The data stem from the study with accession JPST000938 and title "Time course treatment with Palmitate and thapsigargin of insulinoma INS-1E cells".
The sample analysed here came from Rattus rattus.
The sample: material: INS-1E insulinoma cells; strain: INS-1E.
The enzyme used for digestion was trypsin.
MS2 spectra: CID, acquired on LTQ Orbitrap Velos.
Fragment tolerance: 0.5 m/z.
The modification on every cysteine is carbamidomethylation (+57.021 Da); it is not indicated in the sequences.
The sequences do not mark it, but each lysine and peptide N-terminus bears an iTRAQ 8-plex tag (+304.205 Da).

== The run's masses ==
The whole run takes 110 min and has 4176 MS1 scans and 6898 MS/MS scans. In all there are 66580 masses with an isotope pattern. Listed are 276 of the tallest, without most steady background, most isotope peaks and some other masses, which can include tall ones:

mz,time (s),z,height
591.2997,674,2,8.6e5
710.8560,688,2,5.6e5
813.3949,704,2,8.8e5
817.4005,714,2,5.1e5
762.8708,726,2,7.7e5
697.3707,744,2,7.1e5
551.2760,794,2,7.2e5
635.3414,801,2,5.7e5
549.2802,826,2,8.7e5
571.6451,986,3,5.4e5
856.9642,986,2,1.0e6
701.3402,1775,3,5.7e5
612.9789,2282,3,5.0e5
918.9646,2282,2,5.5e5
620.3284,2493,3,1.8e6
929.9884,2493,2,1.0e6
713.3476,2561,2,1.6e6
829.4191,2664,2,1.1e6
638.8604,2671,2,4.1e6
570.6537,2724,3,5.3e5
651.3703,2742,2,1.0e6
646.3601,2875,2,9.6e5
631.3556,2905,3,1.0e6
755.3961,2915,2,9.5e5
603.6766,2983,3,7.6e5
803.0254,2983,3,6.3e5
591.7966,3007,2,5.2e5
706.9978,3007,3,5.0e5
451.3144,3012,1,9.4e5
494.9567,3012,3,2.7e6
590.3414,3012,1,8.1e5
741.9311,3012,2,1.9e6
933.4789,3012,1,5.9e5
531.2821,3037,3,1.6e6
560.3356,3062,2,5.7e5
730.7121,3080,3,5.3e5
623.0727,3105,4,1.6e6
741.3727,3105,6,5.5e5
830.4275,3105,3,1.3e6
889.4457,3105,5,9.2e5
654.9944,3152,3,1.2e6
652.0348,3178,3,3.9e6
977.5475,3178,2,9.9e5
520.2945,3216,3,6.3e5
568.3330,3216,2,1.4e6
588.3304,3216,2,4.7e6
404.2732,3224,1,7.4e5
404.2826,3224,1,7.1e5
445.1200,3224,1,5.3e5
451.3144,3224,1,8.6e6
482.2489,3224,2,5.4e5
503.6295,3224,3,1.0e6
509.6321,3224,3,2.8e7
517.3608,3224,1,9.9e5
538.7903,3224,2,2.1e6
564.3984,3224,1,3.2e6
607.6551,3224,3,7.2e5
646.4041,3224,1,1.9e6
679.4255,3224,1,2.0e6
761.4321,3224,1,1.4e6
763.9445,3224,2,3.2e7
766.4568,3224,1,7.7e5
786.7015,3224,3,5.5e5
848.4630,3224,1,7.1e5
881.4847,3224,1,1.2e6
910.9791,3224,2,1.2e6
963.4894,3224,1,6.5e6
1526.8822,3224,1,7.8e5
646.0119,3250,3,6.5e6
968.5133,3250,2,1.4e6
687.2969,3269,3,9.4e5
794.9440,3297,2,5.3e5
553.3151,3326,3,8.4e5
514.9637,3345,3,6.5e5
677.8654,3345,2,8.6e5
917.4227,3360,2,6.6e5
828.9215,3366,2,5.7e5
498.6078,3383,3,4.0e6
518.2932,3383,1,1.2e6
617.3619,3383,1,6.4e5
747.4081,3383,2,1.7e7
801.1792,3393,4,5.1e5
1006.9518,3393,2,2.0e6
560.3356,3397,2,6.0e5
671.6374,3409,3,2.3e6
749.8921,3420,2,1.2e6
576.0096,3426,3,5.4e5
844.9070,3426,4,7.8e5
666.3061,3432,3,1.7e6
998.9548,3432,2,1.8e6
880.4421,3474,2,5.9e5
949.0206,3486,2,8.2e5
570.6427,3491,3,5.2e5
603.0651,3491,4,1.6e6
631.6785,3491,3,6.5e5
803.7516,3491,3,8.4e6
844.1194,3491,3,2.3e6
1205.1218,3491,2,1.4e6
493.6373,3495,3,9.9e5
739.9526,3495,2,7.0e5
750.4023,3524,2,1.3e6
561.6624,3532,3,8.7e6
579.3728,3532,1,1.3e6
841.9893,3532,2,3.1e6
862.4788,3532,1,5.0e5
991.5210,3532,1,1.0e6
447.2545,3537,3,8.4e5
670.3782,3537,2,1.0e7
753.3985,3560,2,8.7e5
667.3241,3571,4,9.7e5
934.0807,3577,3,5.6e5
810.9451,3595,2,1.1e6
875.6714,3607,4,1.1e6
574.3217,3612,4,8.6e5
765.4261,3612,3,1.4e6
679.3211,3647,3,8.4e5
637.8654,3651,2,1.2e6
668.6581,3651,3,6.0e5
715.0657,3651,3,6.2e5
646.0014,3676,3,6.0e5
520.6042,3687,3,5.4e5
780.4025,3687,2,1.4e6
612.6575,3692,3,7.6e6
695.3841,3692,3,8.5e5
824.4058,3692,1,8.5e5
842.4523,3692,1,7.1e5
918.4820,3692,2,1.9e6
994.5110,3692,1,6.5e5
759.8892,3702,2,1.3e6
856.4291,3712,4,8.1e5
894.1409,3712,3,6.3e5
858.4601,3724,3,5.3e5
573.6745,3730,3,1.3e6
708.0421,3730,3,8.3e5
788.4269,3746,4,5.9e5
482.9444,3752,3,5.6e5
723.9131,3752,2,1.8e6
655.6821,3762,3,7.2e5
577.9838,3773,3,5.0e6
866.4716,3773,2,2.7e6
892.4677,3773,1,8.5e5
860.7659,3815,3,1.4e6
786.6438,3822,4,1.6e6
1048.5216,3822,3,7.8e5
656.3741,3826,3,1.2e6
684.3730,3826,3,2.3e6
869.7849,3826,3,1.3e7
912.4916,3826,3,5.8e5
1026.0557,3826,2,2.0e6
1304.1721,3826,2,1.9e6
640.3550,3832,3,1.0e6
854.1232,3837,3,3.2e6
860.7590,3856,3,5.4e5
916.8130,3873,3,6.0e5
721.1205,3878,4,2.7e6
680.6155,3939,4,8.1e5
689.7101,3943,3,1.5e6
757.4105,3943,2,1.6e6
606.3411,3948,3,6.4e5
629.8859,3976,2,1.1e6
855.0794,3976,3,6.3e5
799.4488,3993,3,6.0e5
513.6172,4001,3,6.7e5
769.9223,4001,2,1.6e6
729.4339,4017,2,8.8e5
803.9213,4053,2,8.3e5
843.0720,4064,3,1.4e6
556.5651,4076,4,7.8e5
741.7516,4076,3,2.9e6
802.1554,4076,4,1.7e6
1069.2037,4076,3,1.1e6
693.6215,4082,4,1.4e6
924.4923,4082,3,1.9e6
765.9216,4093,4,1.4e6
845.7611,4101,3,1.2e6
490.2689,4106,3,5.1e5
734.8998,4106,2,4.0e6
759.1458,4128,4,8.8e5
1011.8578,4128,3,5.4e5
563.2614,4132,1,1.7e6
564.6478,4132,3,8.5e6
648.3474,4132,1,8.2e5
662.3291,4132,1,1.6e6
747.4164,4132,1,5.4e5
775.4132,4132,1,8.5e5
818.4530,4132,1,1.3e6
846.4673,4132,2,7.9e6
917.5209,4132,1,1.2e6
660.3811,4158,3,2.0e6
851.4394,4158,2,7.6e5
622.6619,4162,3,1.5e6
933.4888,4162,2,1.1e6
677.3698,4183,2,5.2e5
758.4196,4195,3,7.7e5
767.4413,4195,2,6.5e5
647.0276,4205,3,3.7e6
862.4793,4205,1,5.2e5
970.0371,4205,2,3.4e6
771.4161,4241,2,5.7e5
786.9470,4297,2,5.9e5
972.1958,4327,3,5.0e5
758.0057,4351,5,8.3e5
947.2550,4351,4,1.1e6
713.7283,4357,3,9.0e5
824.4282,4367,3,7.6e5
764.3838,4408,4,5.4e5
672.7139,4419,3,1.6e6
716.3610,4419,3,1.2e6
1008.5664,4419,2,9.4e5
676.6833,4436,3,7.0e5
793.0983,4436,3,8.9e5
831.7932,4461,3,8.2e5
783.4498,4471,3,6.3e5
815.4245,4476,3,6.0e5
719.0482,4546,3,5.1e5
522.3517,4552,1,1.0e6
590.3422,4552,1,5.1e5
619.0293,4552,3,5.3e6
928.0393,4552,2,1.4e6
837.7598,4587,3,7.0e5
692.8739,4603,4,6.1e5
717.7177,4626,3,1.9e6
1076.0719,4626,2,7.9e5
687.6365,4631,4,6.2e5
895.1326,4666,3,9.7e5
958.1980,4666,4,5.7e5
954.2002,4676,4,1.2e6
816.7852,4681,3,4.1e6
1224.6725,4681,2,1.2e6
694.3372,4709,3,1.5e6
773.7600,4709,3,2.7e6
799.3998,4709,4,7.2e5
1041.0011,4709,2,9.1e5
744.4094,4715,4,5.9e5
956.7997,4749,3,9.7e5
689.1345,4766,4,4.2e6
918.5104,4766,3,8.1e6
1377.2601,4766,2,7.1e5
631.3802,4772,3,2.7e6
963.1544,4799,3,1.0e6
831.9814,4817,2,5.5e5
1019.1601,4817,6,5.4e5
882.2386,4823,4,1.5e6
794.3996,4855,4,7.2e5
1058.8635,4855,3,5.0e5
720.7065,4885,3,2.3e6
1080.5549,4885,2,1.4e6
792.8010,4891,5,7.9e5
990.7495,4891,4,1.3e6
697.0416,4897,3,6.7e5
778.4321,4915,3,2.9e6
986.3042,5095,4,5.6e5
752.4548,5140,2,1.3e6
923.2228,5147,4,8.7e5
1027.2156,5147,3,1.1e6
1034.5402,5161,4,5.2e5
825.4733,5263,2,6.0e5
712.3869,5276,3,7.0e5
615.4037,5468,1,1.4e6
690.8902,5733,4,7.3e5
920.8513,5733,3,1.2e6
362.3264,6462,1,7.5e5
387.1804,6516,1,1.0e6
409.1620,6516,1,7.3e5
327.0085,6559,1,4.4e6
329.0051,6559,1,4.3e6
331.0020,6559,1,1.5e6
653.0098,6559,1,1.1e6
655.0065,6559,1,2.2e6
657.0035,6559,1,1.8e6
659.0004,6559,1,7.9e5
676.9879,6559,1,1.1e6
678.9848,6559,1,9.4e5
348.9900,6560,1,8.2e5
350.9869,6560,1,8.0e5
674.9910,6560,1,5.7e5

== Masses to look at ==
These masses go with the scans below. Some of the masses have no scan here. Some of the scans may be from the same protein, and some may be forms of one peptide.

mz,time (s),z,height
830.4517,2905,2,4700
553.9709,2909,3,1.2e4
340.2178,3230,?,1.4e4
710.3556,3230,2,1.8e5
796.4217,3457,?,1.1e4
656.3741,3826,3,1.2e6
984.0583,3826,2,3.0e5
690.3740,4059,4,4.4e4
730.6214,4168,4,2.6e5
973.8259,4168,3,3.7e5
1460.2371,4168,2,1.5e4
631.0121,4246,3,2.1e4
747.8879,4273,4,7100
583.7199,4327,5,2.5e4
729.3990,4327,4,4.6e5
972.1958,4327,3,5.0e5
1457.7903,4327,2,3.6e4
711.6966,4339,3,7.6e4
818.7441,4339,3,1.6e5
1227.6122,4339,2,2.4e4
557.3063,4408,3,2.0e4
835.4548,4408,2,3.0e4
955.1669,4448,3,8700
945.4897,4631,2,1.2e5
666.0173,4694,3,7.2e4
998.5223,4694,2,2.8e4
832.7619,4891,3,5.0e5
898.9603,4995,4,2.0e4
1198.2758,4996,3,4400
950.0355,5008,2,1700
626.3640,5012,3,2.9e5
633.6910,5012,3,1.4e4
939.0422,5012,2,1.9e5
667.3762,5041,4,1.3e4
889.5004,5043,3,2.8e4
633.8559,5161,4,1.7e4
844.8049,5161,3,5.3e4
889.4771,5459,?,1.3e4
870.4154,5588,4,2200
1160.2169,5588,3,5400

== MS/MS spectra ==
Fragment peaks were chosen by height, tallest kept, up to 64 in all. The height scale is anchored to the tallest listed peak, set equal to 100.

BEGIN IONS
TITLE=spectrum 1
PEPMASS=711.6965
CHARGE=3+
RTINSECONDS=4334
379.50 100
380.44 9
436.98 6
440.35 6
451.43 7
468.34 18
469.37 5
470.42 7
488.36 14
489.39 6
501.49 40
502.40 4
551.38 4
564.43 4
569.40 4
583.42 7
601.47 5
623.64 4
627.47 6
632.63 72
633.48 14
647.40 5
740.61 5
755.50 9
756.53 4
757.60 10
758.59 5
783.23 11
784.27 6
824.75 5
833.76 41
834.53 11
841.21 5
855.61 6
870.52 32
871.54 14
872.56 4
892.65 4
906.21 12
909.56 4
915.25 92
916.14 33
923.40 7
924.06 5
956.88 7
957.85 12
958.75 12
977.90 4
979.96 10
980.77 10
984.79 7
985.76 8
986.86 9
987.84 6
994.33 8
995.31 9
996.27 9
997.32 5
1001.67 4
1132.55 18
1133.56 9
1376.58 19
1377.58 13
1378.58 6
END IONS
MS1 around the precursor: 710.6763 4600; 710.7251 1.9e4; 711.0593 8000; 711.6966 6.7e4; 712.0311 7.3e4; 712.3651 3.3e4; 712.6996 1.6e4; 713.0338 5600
Putative peptide: YTGEDFDEDLRTVLR
Chance of being right: 0.99
What each peak is:
m/z 379.50: y6++
m/z 436.98: y7++
m/z 440.35: a1
m/z 468.34: b1
m/z 469.37: b1 isotope
m/z 470.42: y4-H2O
m/z 488.36: y4
m/z 489.39: y4 isotope
m/z 501.49: y8++
m/z 551.38: b2-H2O
m/z 569.40: b2
m/z 627.47: y5-NH3
m/z 632.63: y10++
m/z 740.61: y6-NH3
m/z 755.50: b4
m/z 756.53: b4 isotope
m/z 757.60: y6
m/z 758.59: y6 isotope
m/z 783.23: y13++
m/z 833.76: y14++
m/z 870.52: b5
m/z 871.54: b5 isotope
m/z 923.40: b13++
m/z 979.96: b14++
m/z 1001.67: y8
m/z 1132.55: b7
m/z 1133.56: b7 isotope
m/z 1376.58: b9
m/z 1377.58: b9 isotope

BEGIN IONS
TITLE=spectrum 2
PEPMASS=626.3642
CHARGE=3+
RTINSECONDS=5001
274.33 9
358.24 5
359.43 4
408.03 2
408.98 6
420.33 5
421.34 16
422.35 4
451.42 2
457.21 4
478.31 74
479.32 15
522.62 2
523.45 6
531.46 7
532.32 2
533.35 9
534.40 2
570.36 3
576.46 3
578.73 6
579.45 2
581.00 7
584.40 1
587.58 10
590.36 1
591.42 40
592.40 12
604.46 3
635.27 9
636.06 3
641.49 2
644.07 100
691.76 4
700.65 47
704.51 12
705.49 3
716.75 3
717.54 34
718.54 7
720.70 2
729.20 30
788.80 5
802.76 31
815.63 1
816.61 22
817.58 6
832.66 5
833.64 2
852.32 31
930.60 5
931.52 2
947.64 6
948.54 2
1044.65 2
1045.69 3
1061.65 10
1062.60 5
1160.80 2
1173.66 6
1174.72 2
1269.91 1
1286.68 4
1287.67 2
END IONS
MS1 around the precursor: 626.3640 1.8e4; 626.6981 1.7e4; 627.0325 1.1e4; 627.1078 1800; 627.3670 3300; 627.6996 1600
Putative peptide: DLALVNDQLLGFVR
Chance of being right: 0.99
What each peak is:
m/z 274.33: y2
m/z 420.33: b1
m/z 421.34: y3
m/z 422.35: y3 isotope
m/z 478.31: y4
m/z 479.32: y4 isotope
m/z 523.45: b7++
m/z 531.46: y9++
m/z 533.35: b2
m/z 534.40: b2 isotope
m/z 576.46: a3
m/z 581.00: y10++
m/z 587.58: b8++
m/z 591.42: y5
m/z 592.40: y5 isotope
m/z 604.46: b3
m/z 635.27: b9-H2O++
m/z 644.07: b9++
m/z 700.65: b10++
m/z 704.51: y6
m/z 705.49: y6 isotope
m/z 717.54: b4
m/z 718.54: b4 isotope
m/z 729.20: b11++
m/z 802.76: b12++
m/z 816.61: b5
m/z 817.58: b5 isotope
m/z 832.66: y7
m/z 833.64: y7 isotope
m/z 852.32: b13++
m/z 930.60: b6
m/z 931.52: b6 isotope
m/z 947.64: y8
m/z 948.54: y8 isotope
m/z 1045.69: b7
m/z 1061.65: y9
m/z 1062.60: y9 isotope
m/z 1160.80: y10
m/z 1173.66: b8
m/z 1174.72: b8 isotope
m/z 1286.68: b9
m/z 1287.67: b9 isotope

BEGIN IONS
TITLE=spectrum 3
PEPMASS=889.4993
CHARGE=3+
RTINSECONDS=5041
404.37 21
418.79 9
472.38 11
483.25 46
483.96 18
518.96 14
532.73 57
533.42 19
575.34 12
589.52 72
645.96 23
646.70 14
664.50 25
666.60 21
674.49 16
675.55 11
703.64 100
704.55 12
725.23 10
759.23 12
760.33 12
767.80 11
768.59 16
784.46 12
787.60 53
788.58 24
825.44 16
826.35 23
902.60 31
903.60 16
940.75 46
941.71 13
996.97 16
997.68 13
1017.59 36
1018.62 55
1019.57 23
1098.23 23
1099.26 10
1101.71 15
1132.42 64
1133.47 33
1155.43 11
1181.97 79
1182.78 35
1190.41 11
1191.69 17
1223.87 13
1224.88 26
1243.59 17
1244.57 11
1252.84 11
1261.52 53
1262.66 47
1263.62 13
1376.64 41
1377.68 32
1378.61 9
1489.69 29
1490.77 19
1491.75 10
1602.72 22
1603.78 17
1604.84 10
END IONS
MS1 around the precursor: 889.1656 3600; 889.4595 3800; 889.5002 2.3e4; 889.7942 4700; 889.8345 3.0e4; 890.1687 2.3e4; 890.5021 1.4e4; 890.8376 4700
Putative peptide: VKEVLLDEDDDLW(ox)IALR
Chance of being right: 0.90
What each peak is:
m/z 404.37: b1
m/z 418.79: b2++
m/z 472.38: y4
m/z 483.25: b3++
m/z 532.73: b4++
m/z 589.52: b5++
m/z 645.96: b6++
m/z 674.49: y5
m/z 703.64: b7++
m/z 767.80: b8++
m/z 787.60: y6
m/z 788.58: y6 isotope
m/z 825.44: b9++
m/z 902.60: y7
m/z 903.60: y7 isotope
m/z 940.75: b11++
m/z 996.97: b12++
m/z 1017.59: y8
m/z 1098.23: b13++
m/z 1132.42: y9 or y16++
m/z 1190.41: b15++
m/z 1261.52: y10
m/z 1262.66: y10 isotope
m/z 1376.64: y11
m/z 1377.68: y11 isotope
m/z 1489.69: y12
m/z 1490.77: y12 isotope
m/z 1602.72: y13
m/z 1603.78: y13 isotope

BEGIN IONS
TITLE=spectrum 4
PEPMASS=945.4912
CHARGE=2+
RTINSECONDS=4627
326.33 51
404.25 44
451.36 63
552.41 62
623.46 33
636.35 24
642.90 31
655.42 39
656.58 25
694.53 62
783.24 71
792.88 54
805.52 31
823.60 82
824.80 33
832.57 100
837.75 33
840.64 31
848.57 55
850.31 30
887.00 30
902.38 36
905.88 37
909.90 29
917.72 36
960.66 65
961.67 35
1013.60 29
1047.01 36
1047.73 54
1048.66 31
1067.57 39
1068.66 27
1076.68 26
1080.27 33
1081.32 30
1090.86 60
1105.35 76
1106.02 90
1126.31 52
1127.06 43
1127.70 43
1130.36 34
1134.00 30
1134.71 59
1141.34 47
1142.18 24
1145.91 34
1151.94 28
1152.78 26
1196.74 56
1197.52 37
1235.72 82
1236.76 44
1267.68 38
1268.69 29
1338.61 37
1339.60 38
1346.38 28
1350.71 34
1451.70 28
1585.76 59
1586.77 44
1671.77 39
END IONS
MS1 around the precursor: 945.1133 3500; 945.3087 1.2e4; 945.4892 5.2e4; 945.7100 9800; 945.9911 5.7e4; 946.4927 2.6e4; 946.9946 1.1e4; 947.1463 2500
Putative peptide: unknown

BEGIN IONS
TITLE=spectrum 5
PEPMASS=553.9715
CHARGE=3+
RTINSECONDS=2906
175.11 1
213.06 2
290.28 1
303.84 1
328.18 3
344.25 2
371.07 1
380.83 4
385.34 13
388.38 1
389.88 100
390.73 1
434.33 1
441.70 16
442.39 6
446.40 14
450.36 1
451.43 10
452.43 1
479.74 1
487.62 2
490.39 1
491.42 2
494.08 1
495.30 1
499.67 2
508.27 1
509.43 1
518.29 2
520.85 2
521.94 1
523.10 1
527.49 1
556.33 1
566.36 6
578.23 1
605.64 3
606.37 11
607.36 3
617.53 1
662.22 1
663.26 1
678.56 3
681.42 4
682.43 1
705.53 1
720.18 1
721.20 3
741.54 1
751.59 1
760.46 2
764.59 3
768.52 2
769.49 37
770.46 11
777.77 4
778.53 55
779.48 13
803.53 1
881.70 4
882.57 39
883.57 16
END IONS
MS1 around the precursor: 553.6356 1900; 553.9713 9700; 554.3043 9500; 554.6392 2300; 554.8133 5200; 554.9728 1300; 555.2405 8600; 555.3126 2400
Putative peptide: TEAYLPDDK
Chance of being right: 0.99
What each peak is:
m/z 380.83: y4-H2O++
m/z 385.34: b4++
m/z 389.88: y4++
m/z 441.70: b5++
m/z 446.40: y5++
m/z 451.43: y1
m/z 452.43: y1 isotope
m/z 566.36: y2
m/z 605.64: b8++
m/z 606.37: b3
m/z 607.36: b3 isotope
m/z 681.42: y3
m/z 682.43: y3 isotope
m/z 769.49: b4
m/z 770.46: b4 isotope
m/z 778.53: y4
m/z 779.48: y4 isotope
m/z 882.57: b5
m/z 883.57: b5 isotope

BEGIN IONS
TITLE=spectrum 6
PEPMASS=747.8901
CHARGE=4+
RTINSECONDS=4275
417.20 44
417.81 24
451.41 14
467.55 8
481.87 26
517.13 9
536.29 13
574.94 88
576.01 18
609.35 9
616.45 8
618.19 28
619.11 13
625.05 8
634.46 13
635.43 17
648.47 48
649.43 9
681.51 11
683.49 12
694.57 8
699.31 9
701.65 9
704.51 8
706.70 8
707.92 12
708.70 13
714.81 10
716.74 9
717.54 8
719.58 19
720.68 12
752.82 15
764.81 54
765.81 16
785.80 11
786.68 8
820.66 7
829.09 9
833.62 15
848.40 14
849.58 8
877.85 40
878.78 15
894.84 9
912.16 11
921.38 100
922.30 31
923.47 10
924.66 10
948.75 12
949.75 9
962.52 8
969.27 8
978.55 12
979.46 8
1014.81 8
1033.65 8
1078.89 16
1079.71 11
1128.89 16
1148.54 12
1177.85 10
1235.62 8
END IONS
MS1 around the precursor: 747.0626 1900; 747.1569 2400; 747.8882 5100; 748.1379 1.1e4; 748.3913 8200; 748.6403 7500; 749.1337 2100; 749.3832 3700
Putative peptide: RAGEDEADSPELPRDVVNVVFVDR
Chance of being right: 0.99
What each peak is:
m/z 417.20: b5++
m/z 481.87: b6++
m/z 536.29: y4
m/z 574.94: b8++
m/z 635.43: y5
m/z 648.47: b15+++
m/z 707.92: y12++
m/z 764.81: y13++
m/z 829.09: y14++
m/z 833.62: b5
m/z 848.40: y7
m/z 849.58: y7 isotope
m/z 877.85: y15++
m/z 921.38: y16++
m/z 962.52: b6
m/z 978.55: y17++
m/z 1033.65: b7
m/z 1078.89: y19++
m/z 1148.54: b8
m/z 1177.85: b19++
m/z 1235.62: b9

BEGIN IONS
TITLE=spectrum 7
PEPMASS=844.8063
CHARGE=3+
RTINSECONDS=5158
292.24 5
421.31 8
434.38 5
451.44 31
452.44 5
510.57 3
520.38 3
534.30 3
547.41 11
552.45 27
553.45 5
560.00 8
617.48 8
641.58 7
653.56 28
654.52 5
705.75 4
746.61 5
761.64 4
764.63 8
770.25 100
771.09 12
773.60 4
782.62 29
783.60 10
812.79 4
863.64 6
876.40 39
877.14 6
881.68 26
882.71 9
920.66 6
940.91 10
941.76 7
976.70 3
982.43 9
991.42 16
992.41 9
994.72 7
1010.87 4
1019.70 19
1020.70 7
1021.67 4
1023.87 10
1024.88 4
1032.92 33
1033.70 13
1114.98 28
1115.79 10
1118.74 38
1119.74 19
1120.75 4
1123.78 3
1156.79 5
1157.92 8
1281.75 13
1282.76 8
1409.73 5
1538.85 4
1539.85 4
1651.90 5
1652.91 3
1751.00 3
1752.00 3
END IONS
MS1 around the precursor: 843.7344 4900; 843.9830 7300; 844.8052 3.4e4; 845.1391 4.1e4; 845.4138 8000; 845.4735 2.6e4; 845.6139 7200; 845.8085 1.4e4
Putative peptide: ELPEFVVYQEIVETTK
Chance of being right: 0.99
What each peak is:
m/z 434.38: b1
m/z 451.44: y1
m/z 452.44: y1 isotope
m/z 547.41: b2
m/z 552.45: y2
m/z 553.45: y2 isotope
m/z 617.48: y8-H2O++
m/z 641.58: b8++
m/z 653.56: y3
m/z 654.52: y3 isotope
m/z 705.75: b9++
m/z 764.63: y4-H2O
m/z 770.25: b10++
m/z 773.60: b4
m/z 782.62: y4
m/z 783.60: y4 isotope
m/z 863.64: y5-H2O
m/z 876.40: b12++
m/z 881.68: y5
m/z 882.71: y5 isotope
m/z 920.66: b5
m/z 940.91: b13++
m/z 976.70: y6-H2O
m/z 991.42: b14++
m/z 994.72: y6
m/z 1019.70: b6
m/z 1020.70: b6 isotope
m/z 1032.92: b15-H2O++
m/z 1118.74: b7
m/z 1119.74: b7 isotope
m/z 1123.78: y7
m/z 1281.75: b8
m/z 1282.76: b8 isotope
m/z 1409.73: b9
m/z 1538.85: b10
m/z 1539.85: b10 isotope
m/z 1651.90: b11
m/z 1652.91: b11 isotope
m/z 1751.00: b12
m/z 1752.00: b12 isotope

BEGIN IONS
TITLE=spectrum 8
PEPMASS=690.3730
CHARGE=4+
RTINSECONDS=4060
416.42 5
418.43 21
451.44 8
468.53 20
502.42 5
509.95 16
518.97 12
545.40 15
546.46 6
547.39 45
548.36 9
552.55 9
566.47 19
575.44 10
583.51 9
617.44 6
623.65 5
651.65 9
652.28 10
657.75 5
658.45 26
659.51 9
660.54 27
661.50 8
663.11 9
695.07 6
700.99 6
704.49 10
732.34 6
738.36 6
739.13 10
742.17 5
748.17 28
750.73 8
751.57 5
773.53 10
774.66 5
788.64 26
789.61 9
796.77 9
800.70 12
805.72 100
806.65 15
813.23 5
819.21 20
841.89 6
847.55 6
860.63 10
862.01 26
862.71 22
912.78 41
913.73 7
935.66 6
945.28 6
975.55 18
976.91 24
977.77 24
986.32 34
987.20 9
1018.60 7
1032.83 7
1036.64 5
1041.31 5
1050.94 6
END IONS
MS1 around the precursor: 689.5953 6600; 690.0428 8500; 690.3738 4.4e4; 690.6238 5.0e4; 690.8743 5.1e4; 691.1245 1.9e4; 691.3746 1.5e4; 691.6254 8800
Putative peptide: IELQM(ox)TLDSKDSDIEQLR
Chance of being right: 0.99
What each peak is:
m/z 416.42: y3
m/z 418.43: b1
m/z 545.40: y4
m/z 546.46: y4 isotope
m/z 547.39: b2
m/z 548.36: b2 isotope
m/z 658.45: y5
m/z 659.51: y5 isotope
m/z 660.54: b3
m/z 661.50: b3 isotope
m/z 704.49: y9++
m/z 748.17: y10++
m/z 773.53: y6
m/z 774.66: y6 isotope
m/z 788.64: b4
m/z 789.61: b4 isotope
m/z 805.72: y11++
m/z 860.63: y7
m/z 862.01: y12++
m/z 912.78: y13++
m/z 935.66: b5
m/z 975.55: y8
m/z 986.32: y14++
m/z 1018.60: b6-H2O
m/z 1036.64: b6

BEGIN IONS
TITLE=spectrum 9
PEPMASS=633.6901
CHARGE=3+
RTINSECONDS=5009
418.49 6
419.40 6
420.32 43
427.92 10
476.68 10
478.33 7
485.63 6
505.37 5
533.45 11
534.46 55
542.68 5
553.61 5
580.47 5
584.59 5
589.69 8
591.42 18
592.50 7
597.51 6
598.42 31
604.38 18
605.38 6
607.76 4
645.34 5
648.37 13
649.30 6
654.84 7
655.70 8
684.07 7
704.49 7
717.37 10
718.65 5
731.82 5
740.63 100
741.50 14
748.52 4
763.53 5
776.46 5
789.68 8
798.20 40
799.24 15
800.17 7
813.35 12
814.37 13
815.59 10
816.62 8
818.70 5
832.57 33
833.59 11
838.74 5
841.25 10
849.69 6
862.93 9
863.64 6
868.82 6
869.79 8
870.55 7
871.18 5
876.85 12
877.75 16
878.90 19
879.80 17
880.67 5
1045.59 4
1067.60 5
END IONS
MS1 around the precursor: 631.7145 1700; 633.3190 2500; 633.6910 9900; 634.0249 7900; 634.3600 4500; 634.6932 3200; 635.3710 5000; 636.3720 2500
Relative to scan 2, this peptide measures about 21.98 Da heavier. Shared peaks include scan 2's b1, b3, b4, y4, y5, y6 and y7. Moved by the same mass, divided by the ion's charge: scan 2's b7 to 1067.60, b7++ to 534.46, b8++ to 598.42, b12++ to 813.35, b13++ to 862.93.
Putative peptide: DLALVNDQLLGFVR + a sodium ion in place of a proton (+21.982 Da) (site open)
Chance of being right: 0.90
What each peak is:
m/z 420.32: b1
m/z 478.33: y4
m/z 505.37: a2
m/z 533.45: b2 or y9-H2O++
m/z 534.46: b7++
m/z 591.42: y5
m/z 592.50: y5 isotope
m/z 598.42: b8++
m/z 604.38: b3
m/z 605.38: b3 isotope
m/z 648.37: y11++
m/z 684.07: y12++
m/z 704.49: y6
m/z 717.37: b4
m/z 740.63: y13++
m/z 813.35: b12++
m/z 832.57: y7
m/z 833.59: y7 isotope
m/z 862.93: b13++
m/z 1067.60: b7

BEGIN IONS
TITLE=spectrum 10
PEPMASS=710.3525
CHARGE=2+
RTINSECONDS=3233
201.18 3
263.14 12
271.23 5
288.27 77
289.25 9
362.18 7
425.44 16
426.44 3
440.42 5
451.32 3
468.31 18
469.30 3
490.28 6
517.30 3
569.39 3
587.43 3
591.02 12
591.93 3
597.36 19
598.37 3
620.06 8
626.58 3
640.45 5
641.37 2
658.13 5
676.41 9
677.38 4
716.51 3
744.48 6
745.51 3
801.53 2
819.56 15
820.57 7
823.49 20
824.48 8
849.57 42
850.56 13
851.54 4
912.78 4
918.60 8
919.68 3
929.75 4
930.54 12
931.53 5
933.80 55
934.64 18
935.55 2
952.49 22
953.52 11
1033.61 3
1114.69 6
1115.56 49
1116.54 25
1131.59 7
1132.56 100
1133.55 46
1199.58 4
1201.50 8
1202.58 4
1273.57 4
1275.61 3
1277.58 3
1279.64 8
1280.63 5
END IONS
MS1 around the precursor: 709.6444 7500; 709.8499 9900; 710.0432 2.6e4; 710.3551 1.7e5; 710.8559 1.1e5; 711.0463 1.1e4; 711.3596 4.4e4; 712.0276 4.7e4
Putative peptide: YEFGESDLR
Chance of being right: 0.99
What each peak is:
m/z 271.23: y2-NH3
m/z 288.27: y2
m/z 440.42: a1
m/z 468.31: b1
m/z 469.30: b1 isotope
m/z 490.28: y4
m/z 569.39: a2
m/z 597.36: b2
m/z 598.37: b2 isotope
m/z 676.41: y6
m/z 677.38: y6 isotope
m/z 716.51: a3
m/z 744.48: b3
m/z 745.51: b3 isotope
m/z 801.53: b4
m/z 823.49: y7
m/z 824.48: y7 isotope
m/z 930.54: b5
m/z 931.53: b5 isotope
m/z 952.49: y8
m/z 953.52: y8 isotope
m/z 1114.69: b7-H2O
m/z 1132.56: b7
m/z 1133.55: b7 isotope

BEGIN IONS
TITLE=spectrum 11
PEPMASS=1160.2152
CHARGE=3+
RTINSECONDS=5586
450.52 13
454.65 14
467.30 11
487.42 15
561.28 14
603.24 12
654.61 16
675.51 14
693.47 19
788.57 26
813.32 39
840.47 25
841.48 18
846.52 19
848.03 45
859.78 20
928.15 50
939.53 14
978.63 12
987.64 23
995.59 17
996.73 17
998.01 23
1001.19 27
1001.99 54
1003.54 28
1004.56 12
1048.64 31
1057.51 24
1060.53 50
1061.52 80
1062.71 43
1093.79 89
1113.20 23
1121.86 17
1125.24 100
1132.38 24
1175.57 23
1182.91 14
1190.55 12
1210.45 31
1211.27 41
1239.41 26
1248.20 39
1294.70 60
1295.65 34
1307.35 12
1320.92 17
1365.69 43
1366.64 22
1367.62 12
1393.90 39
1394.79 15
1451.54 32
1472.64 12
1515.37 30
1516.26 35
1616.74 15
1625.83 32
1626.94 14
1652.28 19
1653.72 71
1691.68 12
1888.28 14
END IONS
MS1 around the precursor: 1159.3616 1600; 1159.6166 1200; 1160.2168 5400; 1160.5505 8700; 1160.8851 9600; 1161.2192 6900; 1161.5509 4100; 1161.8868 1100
Putative peptide: NQM(ox)STIAGDCLLSAAFIAYAGYFDQQM(ox)R
Chance of being right: 0.90
What each peak is:
m/z 561.28: y4-NH3
m/z 693.47: y5
m/z 840.47: y6
m/z 928.15: y16++
m/z 978.63: b6-NH3
m/z 995.59: b6
m/z 1001.19: b16++
m/z 1003.54: y7
m/z 1004.56: y7 isotope
m/z 1048.64: b7-H2O or b17-H2O++
m/z 1057.51: b17++
m/z 1060.53: y8
m/z 1210.45: b20++
m/z 1294.70: y10
m/z 1295.65: y10 isotope
m/z 1365.69: y11
m/z 1366.64: y11 isotope
m/z 1393.90: b23++
m/z 1451.54: b24++
m/z 1515.37: b25++
m/z 1625.83: y13
m/z 1626.94: y13 isotope

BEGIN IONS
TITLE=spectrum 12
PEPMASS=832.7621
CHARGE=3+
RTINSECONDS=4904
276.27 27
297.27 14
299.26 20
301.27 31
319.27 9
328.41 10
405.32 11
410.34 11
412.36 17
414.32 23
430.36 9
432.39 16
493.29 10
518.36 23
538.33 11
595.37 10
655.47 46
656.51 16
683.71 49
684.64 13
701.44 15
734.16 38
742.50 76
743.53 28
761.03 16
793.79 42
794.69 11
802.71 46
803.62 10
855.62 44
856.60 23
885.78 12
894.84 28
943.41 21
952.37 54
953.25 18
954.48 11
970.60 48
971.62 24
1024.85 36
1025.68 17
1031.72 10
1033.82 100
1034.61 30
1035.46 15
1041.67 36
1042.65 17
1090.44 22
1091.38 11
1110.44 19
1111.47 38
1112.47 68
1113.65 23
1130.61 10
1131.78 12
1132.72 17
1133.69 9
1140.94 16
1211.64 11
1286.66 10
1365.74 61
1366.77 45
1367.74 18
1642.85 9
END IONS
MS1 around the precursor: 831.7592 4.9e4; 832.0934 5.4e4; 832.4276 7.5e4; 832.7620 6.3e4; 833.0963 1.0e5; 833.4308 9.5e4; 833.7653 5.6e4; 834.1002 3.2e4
Putative peptide: not identified

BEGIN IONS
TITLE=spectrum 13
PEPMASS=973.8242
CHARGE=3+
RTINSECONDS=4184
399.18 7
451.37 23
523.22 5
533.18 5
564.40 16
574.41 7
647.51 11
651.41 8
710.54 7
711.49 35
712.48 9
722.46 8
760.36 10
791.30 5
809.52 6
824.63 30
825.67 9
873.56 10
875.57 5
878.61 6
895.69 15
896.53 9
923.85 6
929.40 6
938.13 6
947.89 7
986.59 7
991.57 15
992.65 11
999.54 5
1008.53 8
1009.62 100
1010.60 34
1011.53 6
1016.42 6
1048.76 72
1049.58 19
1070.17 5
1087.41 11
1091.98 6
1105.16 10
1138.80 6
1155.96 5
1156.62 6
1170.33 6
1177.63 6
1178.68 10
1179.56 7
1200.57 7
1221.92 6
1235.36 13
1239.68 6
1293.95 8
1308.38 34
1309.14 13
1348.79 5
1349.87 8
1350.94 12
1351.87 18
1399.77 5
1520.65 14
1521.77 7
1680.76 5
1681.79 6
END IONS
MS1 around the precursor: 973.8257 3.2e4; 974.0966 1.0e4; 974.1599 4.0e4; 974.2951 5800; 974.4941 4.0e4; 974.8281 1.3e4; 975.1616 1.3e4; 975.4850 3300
Putative peptide: W(diox)QASSLPADDLCTENAIM(ox)LK
Chance of being right: 0.90
What each peak is:
m/z 451.37: y1
m/z 523.22: b1
m/z 564.40: y2
m/z 651.41: b2
m/z 711.49: y3
m/z 712.48: y3 isotope
m/z 722.46: b3
m/z 809.52: b4
m/z 824.63: y4
m/z 825.67: y4 isotope
m/z 895.69: y5
m/z 991.57: b6-H2O or y6-H2O
m/z 1009.62: y6 or b6
m/z 1048.76: b16++
m/z 1105.16: b17++
m/z 1138.80: y7
m/z 1177.63: b8
m/z 1178.68: b18++
m/z 1235.36: b19++
m/z 1239.68: y8
m/z 1399.77: y9
m/z 1520.65: b11
m/z 1521.77: b11 isotope
m/z 1680.76: b12
m/z 1681.79: b12 isotope

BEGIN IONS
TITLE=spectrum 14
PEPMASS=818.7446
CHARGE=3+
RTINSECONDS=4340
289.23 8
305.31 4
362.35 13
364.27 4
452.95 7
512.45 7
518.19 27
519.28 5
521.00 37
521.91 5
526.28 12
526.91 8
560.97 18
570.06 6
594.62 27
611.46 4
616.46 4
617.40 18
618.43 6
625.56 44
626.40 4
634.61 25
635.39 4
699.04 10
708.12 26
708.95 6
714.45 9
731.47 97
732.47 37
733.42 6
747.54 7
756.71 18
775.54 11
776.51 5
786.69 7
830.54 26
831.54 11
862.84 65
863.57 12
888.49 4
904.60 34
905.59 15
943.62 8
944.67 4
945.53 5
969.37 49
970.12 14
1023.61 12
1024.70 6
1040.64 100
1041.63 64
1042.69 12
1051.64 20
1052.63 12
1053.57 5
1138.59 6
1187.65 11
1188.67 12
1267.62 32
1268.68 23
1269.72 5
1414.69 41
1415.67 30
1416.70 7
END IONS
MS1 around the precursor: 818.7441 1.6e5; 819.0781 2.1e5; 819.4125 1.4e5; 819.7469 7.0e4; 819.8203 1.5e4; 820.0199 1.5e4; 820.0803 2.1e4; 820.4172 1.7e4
Putative peptide: GPGTSAEFSEFPLVNVNDNR
Chance of being right: 0.99
What each peak is:
m/z 289.23: y2
m/z 362.35: b1
m/z 518.19: y4
m/z 519.28: y4 isotope
m/z 521.00: y9++
m/z 594.62: y10++
m/z 617.40: y5 or b4
m/z 625.56: b10-H2O++
m/z 634.61: b10++
m/z 699.04: b11-H2O++
m/z 708.12: b11++
m/z 714.45: y6-NH3
m/z 731.47: y6
m/z 732.47: y6 isotope
m/z 756.71: b12++
m/z 775.54: b6
m/z 776.51: b6 isotope
m/z 830.54: y7
m/z 831.54: y7 isotope
m/z 862.84: b14++
m/z 904.60: b7
m/z 905.59: b7 isotope
m/z 943.62: y8
m/z 944.67: y8 isotope
m/z 969.37: b16++
m/z 970.12: y17++
m/z 1023.61: y9-NH3 or a8
m/z 1040.64: y9
m/z 1041.63: y9 isotope
m/z 1051.64: b8
m/z 1052.63: b8 isotope
m/z 1138.59: b9
m/z 1187.65: y10
m/z 1267.62: b10
m/z 1268.68: b10 isotope
m/z 1414.69: b11
m/z 1415.67: b11 isotope

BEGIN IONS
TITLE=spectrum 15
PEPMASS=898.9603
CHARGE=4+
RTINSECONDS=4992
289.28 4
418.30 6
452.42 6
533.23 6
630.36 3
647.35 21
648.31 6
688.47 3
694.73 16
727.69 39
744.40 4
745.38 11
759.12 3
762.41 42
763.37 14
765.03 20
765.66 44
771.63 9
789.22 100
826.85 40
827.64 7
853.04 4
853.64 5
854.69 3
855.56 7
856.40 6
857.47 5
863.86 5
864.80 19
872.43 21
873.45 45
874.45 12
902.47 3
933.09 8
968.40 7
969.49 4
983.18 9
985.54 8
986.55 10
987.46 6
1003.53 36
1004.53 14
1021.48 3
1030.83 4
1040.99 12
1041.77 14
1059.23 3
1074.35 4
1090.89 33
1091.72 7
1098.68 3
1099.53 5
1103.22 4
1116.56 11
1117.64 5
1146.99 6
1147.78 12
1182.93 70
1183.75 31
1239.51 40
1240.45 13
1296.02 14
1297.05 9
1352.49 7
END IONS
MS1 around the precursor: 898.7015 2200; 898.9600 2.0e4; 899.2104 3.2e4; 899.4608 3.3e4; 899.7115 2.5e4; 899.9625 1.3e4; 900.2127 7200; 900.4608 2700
Putative peptide: M(ox)PFDANKLYCSEVLAILLQDNDENR
Chance of being right: 0.99
What each peak is:
m/z 289.28: y2
m/z 418.30: y3
m/z 452.42: b1
m/z 533.23: y4
m/z 630.36: y5-NH3
m/z 647.35: y5
m/z 648.31: y5 isotope
m/z 744.40: y6-H2O
m/z 745.38: y6-NH3
m/z 762.41: y6
m/z 763.37: y6 isotope
m/z 771.63: b8++
m/z 853.04: b9++
m/z 864.80: y15++
m/z 872.43: y7-H2O
m/z 873.45: y7-NH3
m/z 874.45: y7-NH3 isotope
m/z 933.09: b10++
m/z 985.54: y8-H2O
m/z 986.55: y8-NH3
m/z 987.46: y8-NH3 isotope
m/z 1003.53: y8
m/z 1004.53: y8 isotope
m/z 1040.99: b12++
m/z 1090.89: b13++
m/z 1098.68: y9-H2O
m/z 1099.53: y9-NH3
m/z 1116.56: y9
m/z 1117.64: y9 isotope
m/z 1182.93: b15++
m/z 1239.51: b16++
m/z 1296.02: b17++
m/z 1352.49: b18++

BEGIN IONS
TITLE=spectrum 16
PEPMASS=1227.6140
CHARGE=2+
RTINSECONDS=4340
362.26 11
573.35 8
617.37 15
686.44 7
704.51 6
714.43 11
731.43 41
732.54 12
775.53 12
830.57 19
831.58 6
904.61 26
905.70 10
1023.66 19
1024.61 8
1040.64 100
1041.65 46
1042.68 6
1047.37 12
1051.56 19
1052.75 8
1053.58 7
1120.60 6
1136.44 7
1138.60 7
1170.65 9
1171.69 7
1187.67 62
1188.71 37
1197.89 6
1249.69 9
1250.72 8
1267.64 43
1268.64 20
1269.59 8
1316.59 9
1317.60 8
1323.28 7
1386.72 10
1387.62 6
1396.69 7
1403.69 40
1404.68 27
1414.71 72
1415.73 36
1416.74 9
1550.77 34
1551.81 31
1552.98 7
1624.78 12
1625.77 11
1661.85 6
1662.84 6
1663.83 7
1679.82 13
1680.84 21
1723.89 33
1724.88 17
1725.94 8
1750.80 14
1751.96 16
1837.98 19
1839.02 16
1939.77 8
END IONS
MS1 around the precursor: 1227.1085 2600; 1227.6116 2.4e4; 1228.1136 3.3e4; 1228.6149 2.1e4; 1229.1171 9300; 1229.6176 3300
Same neutral mass as scan 14, at another charge and at about the same time. The peaks in common include that scan's b8, b9, b10, b11, y6, y7, y9 and y10.
Putative peptide: GPGTSAEFSEFPLVNVNDNR
Chance of being right: 0.99
What each peak is:
m/z 362.26: b1
m/z 617.37: y5 or b4
m/z 686.44: b5-H2O
m/z 704.51: b5
m/z 714.43: y6-NH3
m/z 731.43: y6
m/z 732.54: y6 isotope
m/z 775.53: b6
m/z 830.57: y7
m/z 831.58: y7 isotope
m/z 904.61: b7
m/z 905.70: b7 isotope
m/z 1023.66: a8 or y9-NH3
m/z 1040.64: y9
m/z 1041.65: y9 isotope
m/z 1047.37: y19++
m/z 1051.56: b8
m/z 1052.75: b8 isotope
m/z 1120.60: b9-H2O
m/z 1138.60: b9
m/z 1170.65: y10-NH3
m/z 1171.69: y10-NH3 isotope
m/z 1187.67: y10
m/z 1188.71: y10 isotope
m/z 1249.69: b10-H2O
m/z 1250.72: b10-H2O isotope
m/z 1267.64: b10
m/z 1268.64: b10 isotope
m/z 1316.59: y11
m/z 1317.60: y11 isotope
m/z 1386.72: y12-NH3 or a11
m/z 1396.69: b11-H2O
m/z 1403.69: y12
m/z 1404.68: y12 isotope
m/z 1414.71: b11
m/z 1415.73: b11 isotope
m/z 1550.77: y13
m/z 1551.81: y13 isotope
m/z 1624.78: b13
m/z 1625.77: b13 isotope
m/z 1661.85: y14-H2O
m/z 1679.82: y14
m/z 1723.89: b14
m/z 1724.88: b14 isotope
m/z 1750.80: y15
m/z 1751.96: y15 isotope
m/z 1837.98: b15 or y16

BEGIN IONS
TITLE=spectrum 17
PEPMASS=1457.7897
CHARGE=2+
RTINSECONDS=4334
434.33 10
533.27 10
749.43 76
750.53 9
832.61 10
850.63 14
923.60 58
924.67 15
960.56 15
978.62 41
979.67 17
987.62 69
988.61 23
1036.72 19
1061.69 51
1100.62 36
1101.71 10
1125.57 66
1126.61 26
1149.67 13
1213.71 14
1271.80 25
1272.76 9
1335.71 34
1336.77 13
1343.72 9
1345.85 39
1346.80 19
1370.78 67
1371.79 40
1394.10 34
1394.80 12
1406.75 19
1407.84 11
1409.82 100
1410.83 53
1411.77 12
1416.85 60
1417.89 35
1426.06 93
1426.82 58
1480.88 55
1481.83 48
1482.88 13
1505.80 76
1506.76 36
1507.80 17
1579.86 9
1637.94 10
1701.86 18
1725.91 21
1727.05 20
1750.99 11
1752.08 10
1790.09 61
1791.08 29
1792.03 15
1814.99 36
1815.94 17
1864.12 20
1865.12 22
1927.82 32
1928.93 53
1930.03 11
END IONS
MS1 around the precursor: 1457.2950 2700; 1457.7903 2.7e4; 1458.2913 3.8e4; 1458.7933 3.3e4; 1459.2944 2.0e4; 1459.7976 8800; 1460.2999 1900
Putative peptide: EVTDTQM(ox)PLVAPVILPEM(ox)YK
Chance of being right: 0.99
What each peak is:
m/z 434.33: b1
m/z 533.27: b2
m/z 749.43: b4
m/z 750.53: b4 isotope
m/z 832.61: b5-H2O
m/z 850.63: b5
m/z 960.56: b6-H2O
m/z 978.62: b6
m/z 979.67: b6 isotope
m/z 987.62: y5
m/z 988.61: y5 isotope
m/z 1100.62: y6
m/z 1101.71: y6 isotope
m/z 1125.57: b7
m/z 1126.61: b7 isotope
m/z 1213.71: y7
m/z 1335.71: b9
m/z 1336.77: b9 isotope
m/z 1406.75: a10
m/z 1409.82: y9
m/z 1410.83: y9 isotope
m/z 1480.88: y10
m/z 1481.83: y10 isotope
m/z 1505.80: b11
m/z 1506.76: b11 isotope
m/z 1579.86: y11
m/z 1701.86: b13
m/z 1790.09: y13
m/z 1791.08: y13 isotope
m/z 1814.99: b14
m/z 1815.94: b14 isotope

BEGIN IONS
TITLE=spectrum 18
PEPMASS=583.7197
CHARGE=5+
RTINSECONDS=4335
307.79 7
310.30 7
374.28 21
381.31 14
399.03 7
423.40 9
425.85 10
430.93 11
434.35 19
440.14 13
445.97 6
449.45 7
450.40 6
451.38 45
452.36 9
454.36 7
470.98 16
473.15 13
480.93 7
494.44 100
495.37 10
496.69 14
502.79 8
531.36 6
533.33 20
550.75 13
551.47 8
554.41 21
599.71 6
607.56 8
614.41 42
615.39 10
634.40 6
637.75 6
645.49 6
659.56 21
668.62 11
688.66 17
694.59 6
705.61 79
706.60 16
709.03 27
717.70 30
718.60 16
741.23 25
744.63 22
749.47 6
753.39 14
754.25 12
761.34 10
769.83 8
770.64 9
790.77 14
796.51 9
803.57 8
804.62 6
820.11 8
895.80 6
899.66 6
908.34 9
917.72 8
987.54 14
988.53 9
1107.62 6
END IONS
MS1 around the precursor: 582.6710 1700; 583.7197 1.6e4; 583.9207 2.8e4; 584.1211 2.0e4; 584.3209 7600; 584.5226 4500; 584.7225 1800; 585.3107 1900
Same neutral mass as scan 17, at another charge and at about the same time. Shared peaks include that scan's b2, b4 and y5.
Putative peptide: EVTDTQM(ox)PLVAPVILPEM(ox)YK
Chance of being right: 0.99
What each peak is:
m/z 307.79: y2++
m/z 381.31: y3++
m/z 434.35: b1 or y1-NH3
m/z 445.97: y4++
m/z 451.38: y1
m/z 452.36: y1 isotope
m/z 494.44: y5++
m/z 533.33: b2
m/z 607.56: y7++
m/z 614.41: y2
m/z 615.39: y2 isotope
m/z 634.40: b3
m/z 705.61: y9++
m/z 709.03: b10-H2O++
m/z 741.23: y10++
m/z 744.63: b11-H2O++
m/z 749.47: b4
m/z 753.39: b11++
m/z 761.34: y3
m/z 790.77: y11++
m/z 895.80: y13++
m/z 908.34: b14++
m/z 987.54: y5
m/z 988.53: y5 isotope
m/z 1107.62: b7-H2O

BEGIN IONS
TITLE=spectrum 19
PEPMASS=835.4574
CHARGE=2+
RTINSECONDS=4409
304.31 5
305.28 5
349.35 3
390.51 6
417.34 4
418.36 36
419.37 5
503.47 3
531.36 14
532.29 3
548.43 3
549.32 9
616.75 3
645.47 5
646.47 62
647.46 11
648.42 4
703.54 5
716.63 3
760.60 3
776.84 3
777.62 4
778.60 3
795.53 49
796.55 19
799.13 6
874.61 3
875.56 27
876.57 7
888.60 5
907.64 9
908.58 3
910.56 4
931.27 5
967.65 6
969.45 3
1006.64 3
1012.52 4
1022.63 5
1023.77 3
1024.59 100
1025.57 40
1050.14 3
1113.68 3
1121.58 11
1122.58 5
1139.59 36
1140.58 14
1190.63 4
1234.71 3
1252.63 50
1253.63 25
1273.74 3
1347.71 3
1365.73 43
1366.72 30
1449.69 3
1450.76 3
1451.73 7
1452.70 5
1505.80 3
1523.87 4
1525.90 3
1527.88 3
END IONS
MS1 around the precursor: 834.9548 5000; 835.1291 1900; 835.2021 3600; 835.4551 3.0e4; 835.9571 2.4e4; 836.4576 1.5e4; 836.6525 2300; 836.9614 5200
Putative peptide: LLDGGDFVSLSSR
Chance of being right: 0.99
What each peak is:
m/z 349.35: y3
m/z 390.51: a1
m/z 418.36: b1
m/z 419.37: b1 isotope
m/z 503.47: a2
m/z 531.36: b2 or y5-H2O
m/z 549.32: y5
m/z 646.47: b3
m/z 647.46: b3 isotope
m/z 703.54: b4
m/z 760.60: b5
m/z 795.53: y7
m/z 796.55: y7 isotope
m/z 875.56: b6
m/z 876.57: b6 isotope
m/z 910.56: y8
m/z 967.65: y9
m/z 1006.64: y10-H2O
m/z 1022.63: b7
m/z 1023.77: b7 isotope
m/z 1024.59: y10
m/z 1025.57: y10 isotope
m/z 1121.58: b8 or y11-H2O
m/z 1139.59: y11
m/z 1140.58: y11 isotope
m/z 1190.63: b9-H2O
m/z 1234.71: y12-H2O
m/z 1252.63: y12
m/z 1253.63: y12 isotope

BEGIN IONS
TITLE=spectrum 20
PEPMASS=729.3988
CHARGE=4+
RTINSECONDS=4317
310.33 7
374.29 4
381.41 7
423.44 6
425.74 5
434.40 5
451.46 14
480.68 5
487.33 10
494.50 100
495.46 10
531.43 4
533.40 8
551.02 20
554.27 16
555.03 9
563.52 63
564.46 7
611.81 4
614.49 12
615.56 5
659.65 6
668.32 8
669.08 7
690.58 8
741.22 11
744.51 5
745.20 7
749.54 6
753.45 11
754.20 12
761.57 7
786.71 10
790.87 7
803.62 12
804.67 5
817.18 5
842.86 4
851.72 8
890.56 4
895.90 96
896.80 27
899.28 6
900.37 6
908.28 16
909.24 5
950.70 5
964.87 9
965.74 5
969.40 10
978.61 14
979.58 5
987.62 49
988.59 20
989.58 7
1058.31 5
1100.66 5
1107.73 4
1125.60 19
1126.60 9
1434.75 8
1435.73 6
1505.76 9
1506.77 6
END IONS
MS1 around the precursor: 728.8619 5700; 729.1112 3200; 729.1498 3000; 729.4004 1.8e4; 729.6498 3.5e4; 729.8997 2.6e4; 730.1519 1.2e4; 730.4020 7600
Same neutral mass as scan 17, at another charge and at about the same time. The peaks in common include scan 17's b2, b4, b6, b7, b11, y5 and y6.
Putative peptide: EVTDTQM(ox)PLVAPVILPEM(ox)YK
Chance of being right: 0.99
What each peak is:
m/z 381.41: y3++
m/z 451.46: y1
m/z 494.50: y5++
m/z 533.40: b2
m/z 551.02: y6++
m/z 563.52: b7++
m/z 614.49: y2
m/z 615.56: y2 isotope
m/z 741.22: y10++
m/z 749.54: b4
m/z 753.45: b11++
m/z 761.57: y3
m/z 851.72: b13++
m/z 890.56: y4
m/z 895.90: y13++
m/z 899.28: b14-H2O++
m/z 908.28: b14++
m/z 964.87: b15++
m/z 969.40: y14++
m/z 978.61: b6
m/z 979.58: b6 isotope
m/z 987.62: y5
m/z 988.59: y5 isotope
m/z 1100.66: y6
m/z 1125.60: b7
m/z 1126.60: b7 isotope
m/z 1434.75: b10
m/z 1435.73: b10 isotope
m/z 1505.76: b11
m/z 1506.77: b11 isotope

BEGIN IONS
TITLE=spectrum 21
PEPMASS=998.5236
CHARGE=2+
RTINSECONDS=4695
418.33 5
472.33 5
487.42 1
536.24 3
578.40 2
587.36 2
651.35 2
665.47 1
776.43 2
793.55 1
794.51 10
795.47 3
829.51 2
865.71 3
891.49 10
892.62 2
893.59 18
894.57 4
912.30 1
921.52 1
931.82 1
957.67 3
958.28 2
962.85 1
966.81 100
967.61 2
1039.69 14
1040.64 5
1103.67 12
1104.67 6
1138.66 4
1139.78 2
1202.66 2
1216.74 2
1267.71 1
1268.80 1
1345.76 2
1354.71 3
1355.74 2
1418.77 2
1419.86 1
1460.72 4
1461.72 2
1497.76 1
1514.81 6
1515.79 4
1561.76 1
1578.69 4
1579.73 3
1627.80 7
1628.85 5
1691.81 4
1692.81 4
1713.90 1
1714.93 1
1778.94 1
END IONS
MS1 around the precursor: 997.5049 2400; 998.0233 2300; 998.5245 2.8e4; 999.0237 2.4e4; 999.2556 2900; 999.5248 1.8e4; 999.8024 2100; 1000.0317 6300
Putative peptide: LCSEVPILEDTLM(ox)R
Chance of being right: 0.99
What each peak is:
m/z 536.24: y4
m/z 651.35: y5
m/z 776.43: b4-H2O
m/z 794.51: b4
m/z 795.47: b4 isotope
m/z 865.71: a5
m/z 893.59: b5 or y7
m/z 1103.67: y9 or b7
m/z 1202.66: y10
m/z 1216.74: b8
m/z 1345.76: b9
m/z 1460.72: b10
m/z 1461.72: b10 isotope
m/z 1578.69: y13
m/z 1579.73: y13 isotope

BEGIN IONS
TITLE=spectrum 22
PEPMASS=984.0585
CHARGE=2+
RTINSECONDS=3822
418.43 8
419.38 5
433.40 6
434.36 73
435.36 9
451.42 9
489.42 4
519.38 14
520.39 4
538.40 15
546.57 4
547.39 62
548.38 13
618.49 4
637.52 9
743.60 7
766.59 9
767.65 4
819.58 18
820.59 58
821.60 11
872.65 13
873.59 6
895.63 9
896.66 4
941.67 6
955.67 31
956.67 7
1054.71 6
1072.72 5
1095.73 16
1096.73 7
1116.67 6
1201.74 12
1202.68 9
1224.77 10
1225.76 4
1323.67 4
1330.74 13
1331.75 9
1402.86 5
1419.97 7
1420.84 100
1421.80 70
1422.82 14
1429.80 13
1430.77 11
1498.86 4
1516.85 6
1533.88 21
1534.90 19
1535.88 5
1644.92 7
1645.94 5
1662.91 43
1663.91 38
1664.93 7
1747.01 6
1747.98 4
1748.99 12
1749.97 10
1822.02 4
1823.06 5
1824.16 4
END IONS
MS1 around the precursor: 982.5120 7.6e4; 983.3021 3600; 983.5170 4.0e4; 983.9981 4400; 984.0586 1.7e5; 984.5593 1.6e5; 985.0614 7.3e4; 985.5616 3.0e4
Putative peptide: EIPVESIEEVSK
Chance of being right: 0.99
What each peak is:
m/z 433.40: y1-H2O
m/z 434.36: b1
m/z 435.36: b1 isotope
m/z 451.42: y1
m/z 519.38: a2
m/z 538.40: y2
m/z 547.39: b2
m/z 637.52: y3
m/z 743.60: b4
m/z 766.59: y4
m/z 872.65: b5
m/z 873.59: b5 isotope
m/z 895.63: y5
m/z 896.66: y5 isotope
m/z 941.67: b6-H2O
m/z 1054.71: b7-H2O
m/z 1072.72: b7
m/z 1095.73: y7
m/z 1096.73: y7 isotope
m/z 1201.74: b8
m/z 1202.68: b8 isotope
m/z 1224.77: y8
m/z 1225.76: y8 isotope
m/z 1323.67: y9
m/z 1330.74: b9
m/z 1331.75: b9 isotope
m/z 1402.86: y10-H2O
m/z 1420.84: y10
m/z 1421.80: y10 isotope
m/z 1429.80: b10
m/z 1430.77: b10 isotope
m/z 1498.86: b11-H2O
m/z 1533.88: y11
m/z 1534.90: y11 isotope

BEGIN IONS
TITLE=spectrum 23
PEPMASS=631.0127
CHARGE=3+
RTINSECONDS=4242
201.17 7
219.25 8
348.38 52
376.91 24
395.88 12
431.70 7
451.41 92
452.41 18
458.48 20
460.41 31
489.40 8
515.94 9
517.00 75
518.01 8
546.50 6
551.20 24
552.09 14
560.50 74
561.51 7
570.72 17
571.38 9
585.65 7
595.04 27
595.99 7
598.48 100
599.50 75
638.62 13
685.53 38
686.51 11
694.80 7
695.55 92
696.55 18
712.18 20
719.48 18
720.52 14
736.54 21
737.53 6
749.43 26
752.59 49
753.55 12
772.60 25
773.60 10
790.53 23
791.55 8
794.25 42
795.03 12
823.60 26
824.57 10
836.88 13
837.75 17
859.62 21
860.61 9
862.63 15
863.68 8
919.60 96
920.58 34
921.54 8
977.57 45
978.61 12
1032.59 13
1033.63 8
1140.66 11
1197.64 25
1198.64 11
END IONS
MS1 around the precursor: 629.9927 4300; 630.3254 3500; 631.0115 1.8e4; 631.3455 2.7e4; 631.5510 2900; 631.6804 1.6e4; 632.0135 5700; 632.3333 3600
Putative peptide: GDELAELSSSFK
Chance of being right: 0.99
What each peak is:
m/z 451.41: y1
m/z 452.41: y1 isotope
m/z 460.41: b6++
m/z 517.00: b7++
m/z 560.50: b8++
m/z 595.04: b9-H2O++
m/z 598.48: y2
m/z 638.62: b10-H2O++
m/z 685.53: y3
m/z 686.51: y3 isotope
m/z 712.18: b11-H2O++
m/z 719.48: b4
m/z 772.60: y4
m/z 773.60: y4 isotope
m/z 790.53: b5
m/z 791.55: b5 isotope
m/z 859.62: y5
m/z 860.61: y5 isotope
m/z 919.60: b6
m/z 920.58: b6 isotope
m/z 1032.59: b7
m/z 1033.63: b7 isotope

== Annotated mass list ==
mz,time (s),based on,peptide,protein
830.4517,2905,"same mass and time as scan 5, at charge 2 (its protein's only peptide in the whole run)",TEAYLPDDK,Sec16a (rests on one peptide)
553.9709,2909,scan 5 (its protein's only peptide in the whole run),TEAYLPDDK,Sec16a (rests on one peptide)
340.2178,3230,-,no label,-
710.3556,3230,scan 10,YEFGESDLR,Dync1h1
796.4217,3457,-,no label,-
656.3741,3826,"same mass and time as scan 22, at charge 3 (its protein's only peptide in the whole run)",EIPVESIEEVSK,Oga (rests on one peptide)
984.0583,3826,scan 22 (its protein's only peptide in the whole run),EIPVESIEEVSK,Oga (rests on one peptide)
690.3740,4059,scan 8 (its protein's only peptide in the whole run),IELQM(ox)TLDSKDSDIEQLR,Rock2 (rests on one peptide)
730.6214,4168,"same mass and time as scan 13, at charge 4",W(diox)QASSLPADDLCTENAIM(ox)LK,Dync1h1
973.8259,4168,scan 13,W(diox)QASSLPADDLCTENAIM(ox)LK,Dync1h1
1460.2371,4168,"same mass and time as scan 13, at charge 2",W(diox)QASSLPADDLCTENAIM(ox)LK,Dync1h1
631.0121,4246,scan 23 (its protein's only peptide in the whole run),GDELAELSSSFK,Syne1 (rests on one peptide)
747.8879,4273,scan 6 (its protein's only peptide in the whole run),RAGEDEADSPELPRDVVNVVFVDR,Fdx2 (rests on one peptide)
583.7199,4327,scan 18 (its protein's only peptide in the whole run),EVTDTQM(ox)PLVAPVILPEM(ox)YK,Ipo9 (rests on one peptide)
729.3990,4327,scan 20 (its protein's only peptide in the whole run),EVTDTQM(ox)PLVAPVILPEM(ox)YK,Ipo9 (rests on one peptide)
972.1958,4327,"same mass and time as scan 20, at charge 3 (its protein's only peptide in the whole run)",EVTDTQM(ox)PLVAPVILPEM(ox)YK,Ipo9 (rests on one peptide)
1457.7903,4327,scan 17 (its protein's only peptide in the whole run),EVTDTQM(ox)PLVAPVILPEM(ox)YK,Ipo9 (rests on one peptide)
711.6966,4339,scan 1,YTGEDFDEDLRTVLR,Dync1h1
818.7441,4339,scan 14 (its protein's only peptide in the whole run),GPGTSAEFSEFPLVNVNDNR,Znf148 (rests on one peptide)
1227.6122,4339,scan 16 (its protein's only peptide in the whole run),GPGTSAEFSEFPLVNVNDNR,Znf148 (rests on one peptide)
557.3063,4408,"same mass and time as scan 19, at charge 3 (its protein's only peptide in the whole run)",LLDGGDFVSLSSR,Eeig1 (rests on one peptide)
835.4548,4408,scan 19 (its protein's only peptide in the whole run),LLDGGDFVSLSSR,Eeig1 (rests on one peptide)
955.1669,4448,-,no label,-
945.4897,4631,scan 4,no label,-
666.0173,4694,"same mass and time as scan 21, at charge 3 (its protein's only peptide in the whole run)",LCSEVPILEDTLM(ox)R,Ints1 (rests on one peptide)
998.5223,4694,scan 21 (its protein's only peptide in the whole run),LCSEVPILEDTLM(ox)R,Ints1 (rests on one peptide)
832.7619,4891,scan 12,no label,-
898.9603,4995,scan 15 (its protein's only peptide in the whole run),M(ox)PFDANKLYCSEVLAILLQDNDENR,Ctnnbl1 (rests on one peptide)
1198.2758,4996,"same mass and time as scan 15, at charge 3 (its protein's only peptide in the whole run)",M(ox)PFDANKLYCSEVLAILLQDNDENR,Ctnnbl1 (rests on one peptide)
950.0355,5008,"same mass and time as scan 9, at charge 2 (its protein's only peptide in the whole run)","DLALVNDQLLGFVR plus a sodium ion in place of a proton (+21.982 Da), site not determined",Pds5a (rests on one peptide)
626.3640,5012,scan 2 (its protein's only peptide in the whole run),DLALVNDQLLGFVR,Pds5a (rests on one peptide)
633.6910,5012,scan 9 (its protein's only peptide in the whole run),DLALVNDQLLGFVR + a sodium ion in place of a proton (+21.982 Da) (site open),Pds5a (rests on one peptide)
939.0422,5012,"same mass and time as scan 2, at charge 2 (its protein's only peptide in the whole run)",DLALVNDQLLGFVR,Pds5a (rests on one peptide)
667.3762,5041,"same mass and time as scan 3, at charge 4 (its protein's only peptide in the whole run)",VKEVLLDEDDDLW(ox)IALR,Stxbp1 (rests on one peptide)
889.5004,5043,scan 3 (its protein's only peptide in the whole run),VKEVLLDEDDDLW(ox)IALR,Stxbp1 (rests on one peptide)
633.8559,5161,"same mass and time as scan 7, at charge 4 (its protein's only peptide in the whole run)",ELPEFVVYQEIVETTK,Dhx37 (rests on one peptide)
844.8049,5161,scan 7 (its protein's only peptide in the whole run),ELPEFVVYQEIVETTK,Dhx37 (rests on one peptide)
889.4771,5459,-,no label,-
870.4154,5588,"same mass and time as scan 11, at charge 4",NQM(ox)STIAGDCLLSAAFIAYAGYFDQQM(ox)R,Dync1h1
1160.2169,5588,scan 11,NQM(ox)STIAGDCLLSAAFIAYAGYFDQQM(ox)R,Dync1h1

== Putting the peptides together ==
- Scans 1, 10, 11 and 13: 4 peptides of Cytoplasmic dynein 1 heavy chain 1 (Dync1h1, P38650, Rattus norvegicus). These scans cover residues 2965-2979, 3496-3523, 3560-3579 and 4203-4211 of its 4644 residues.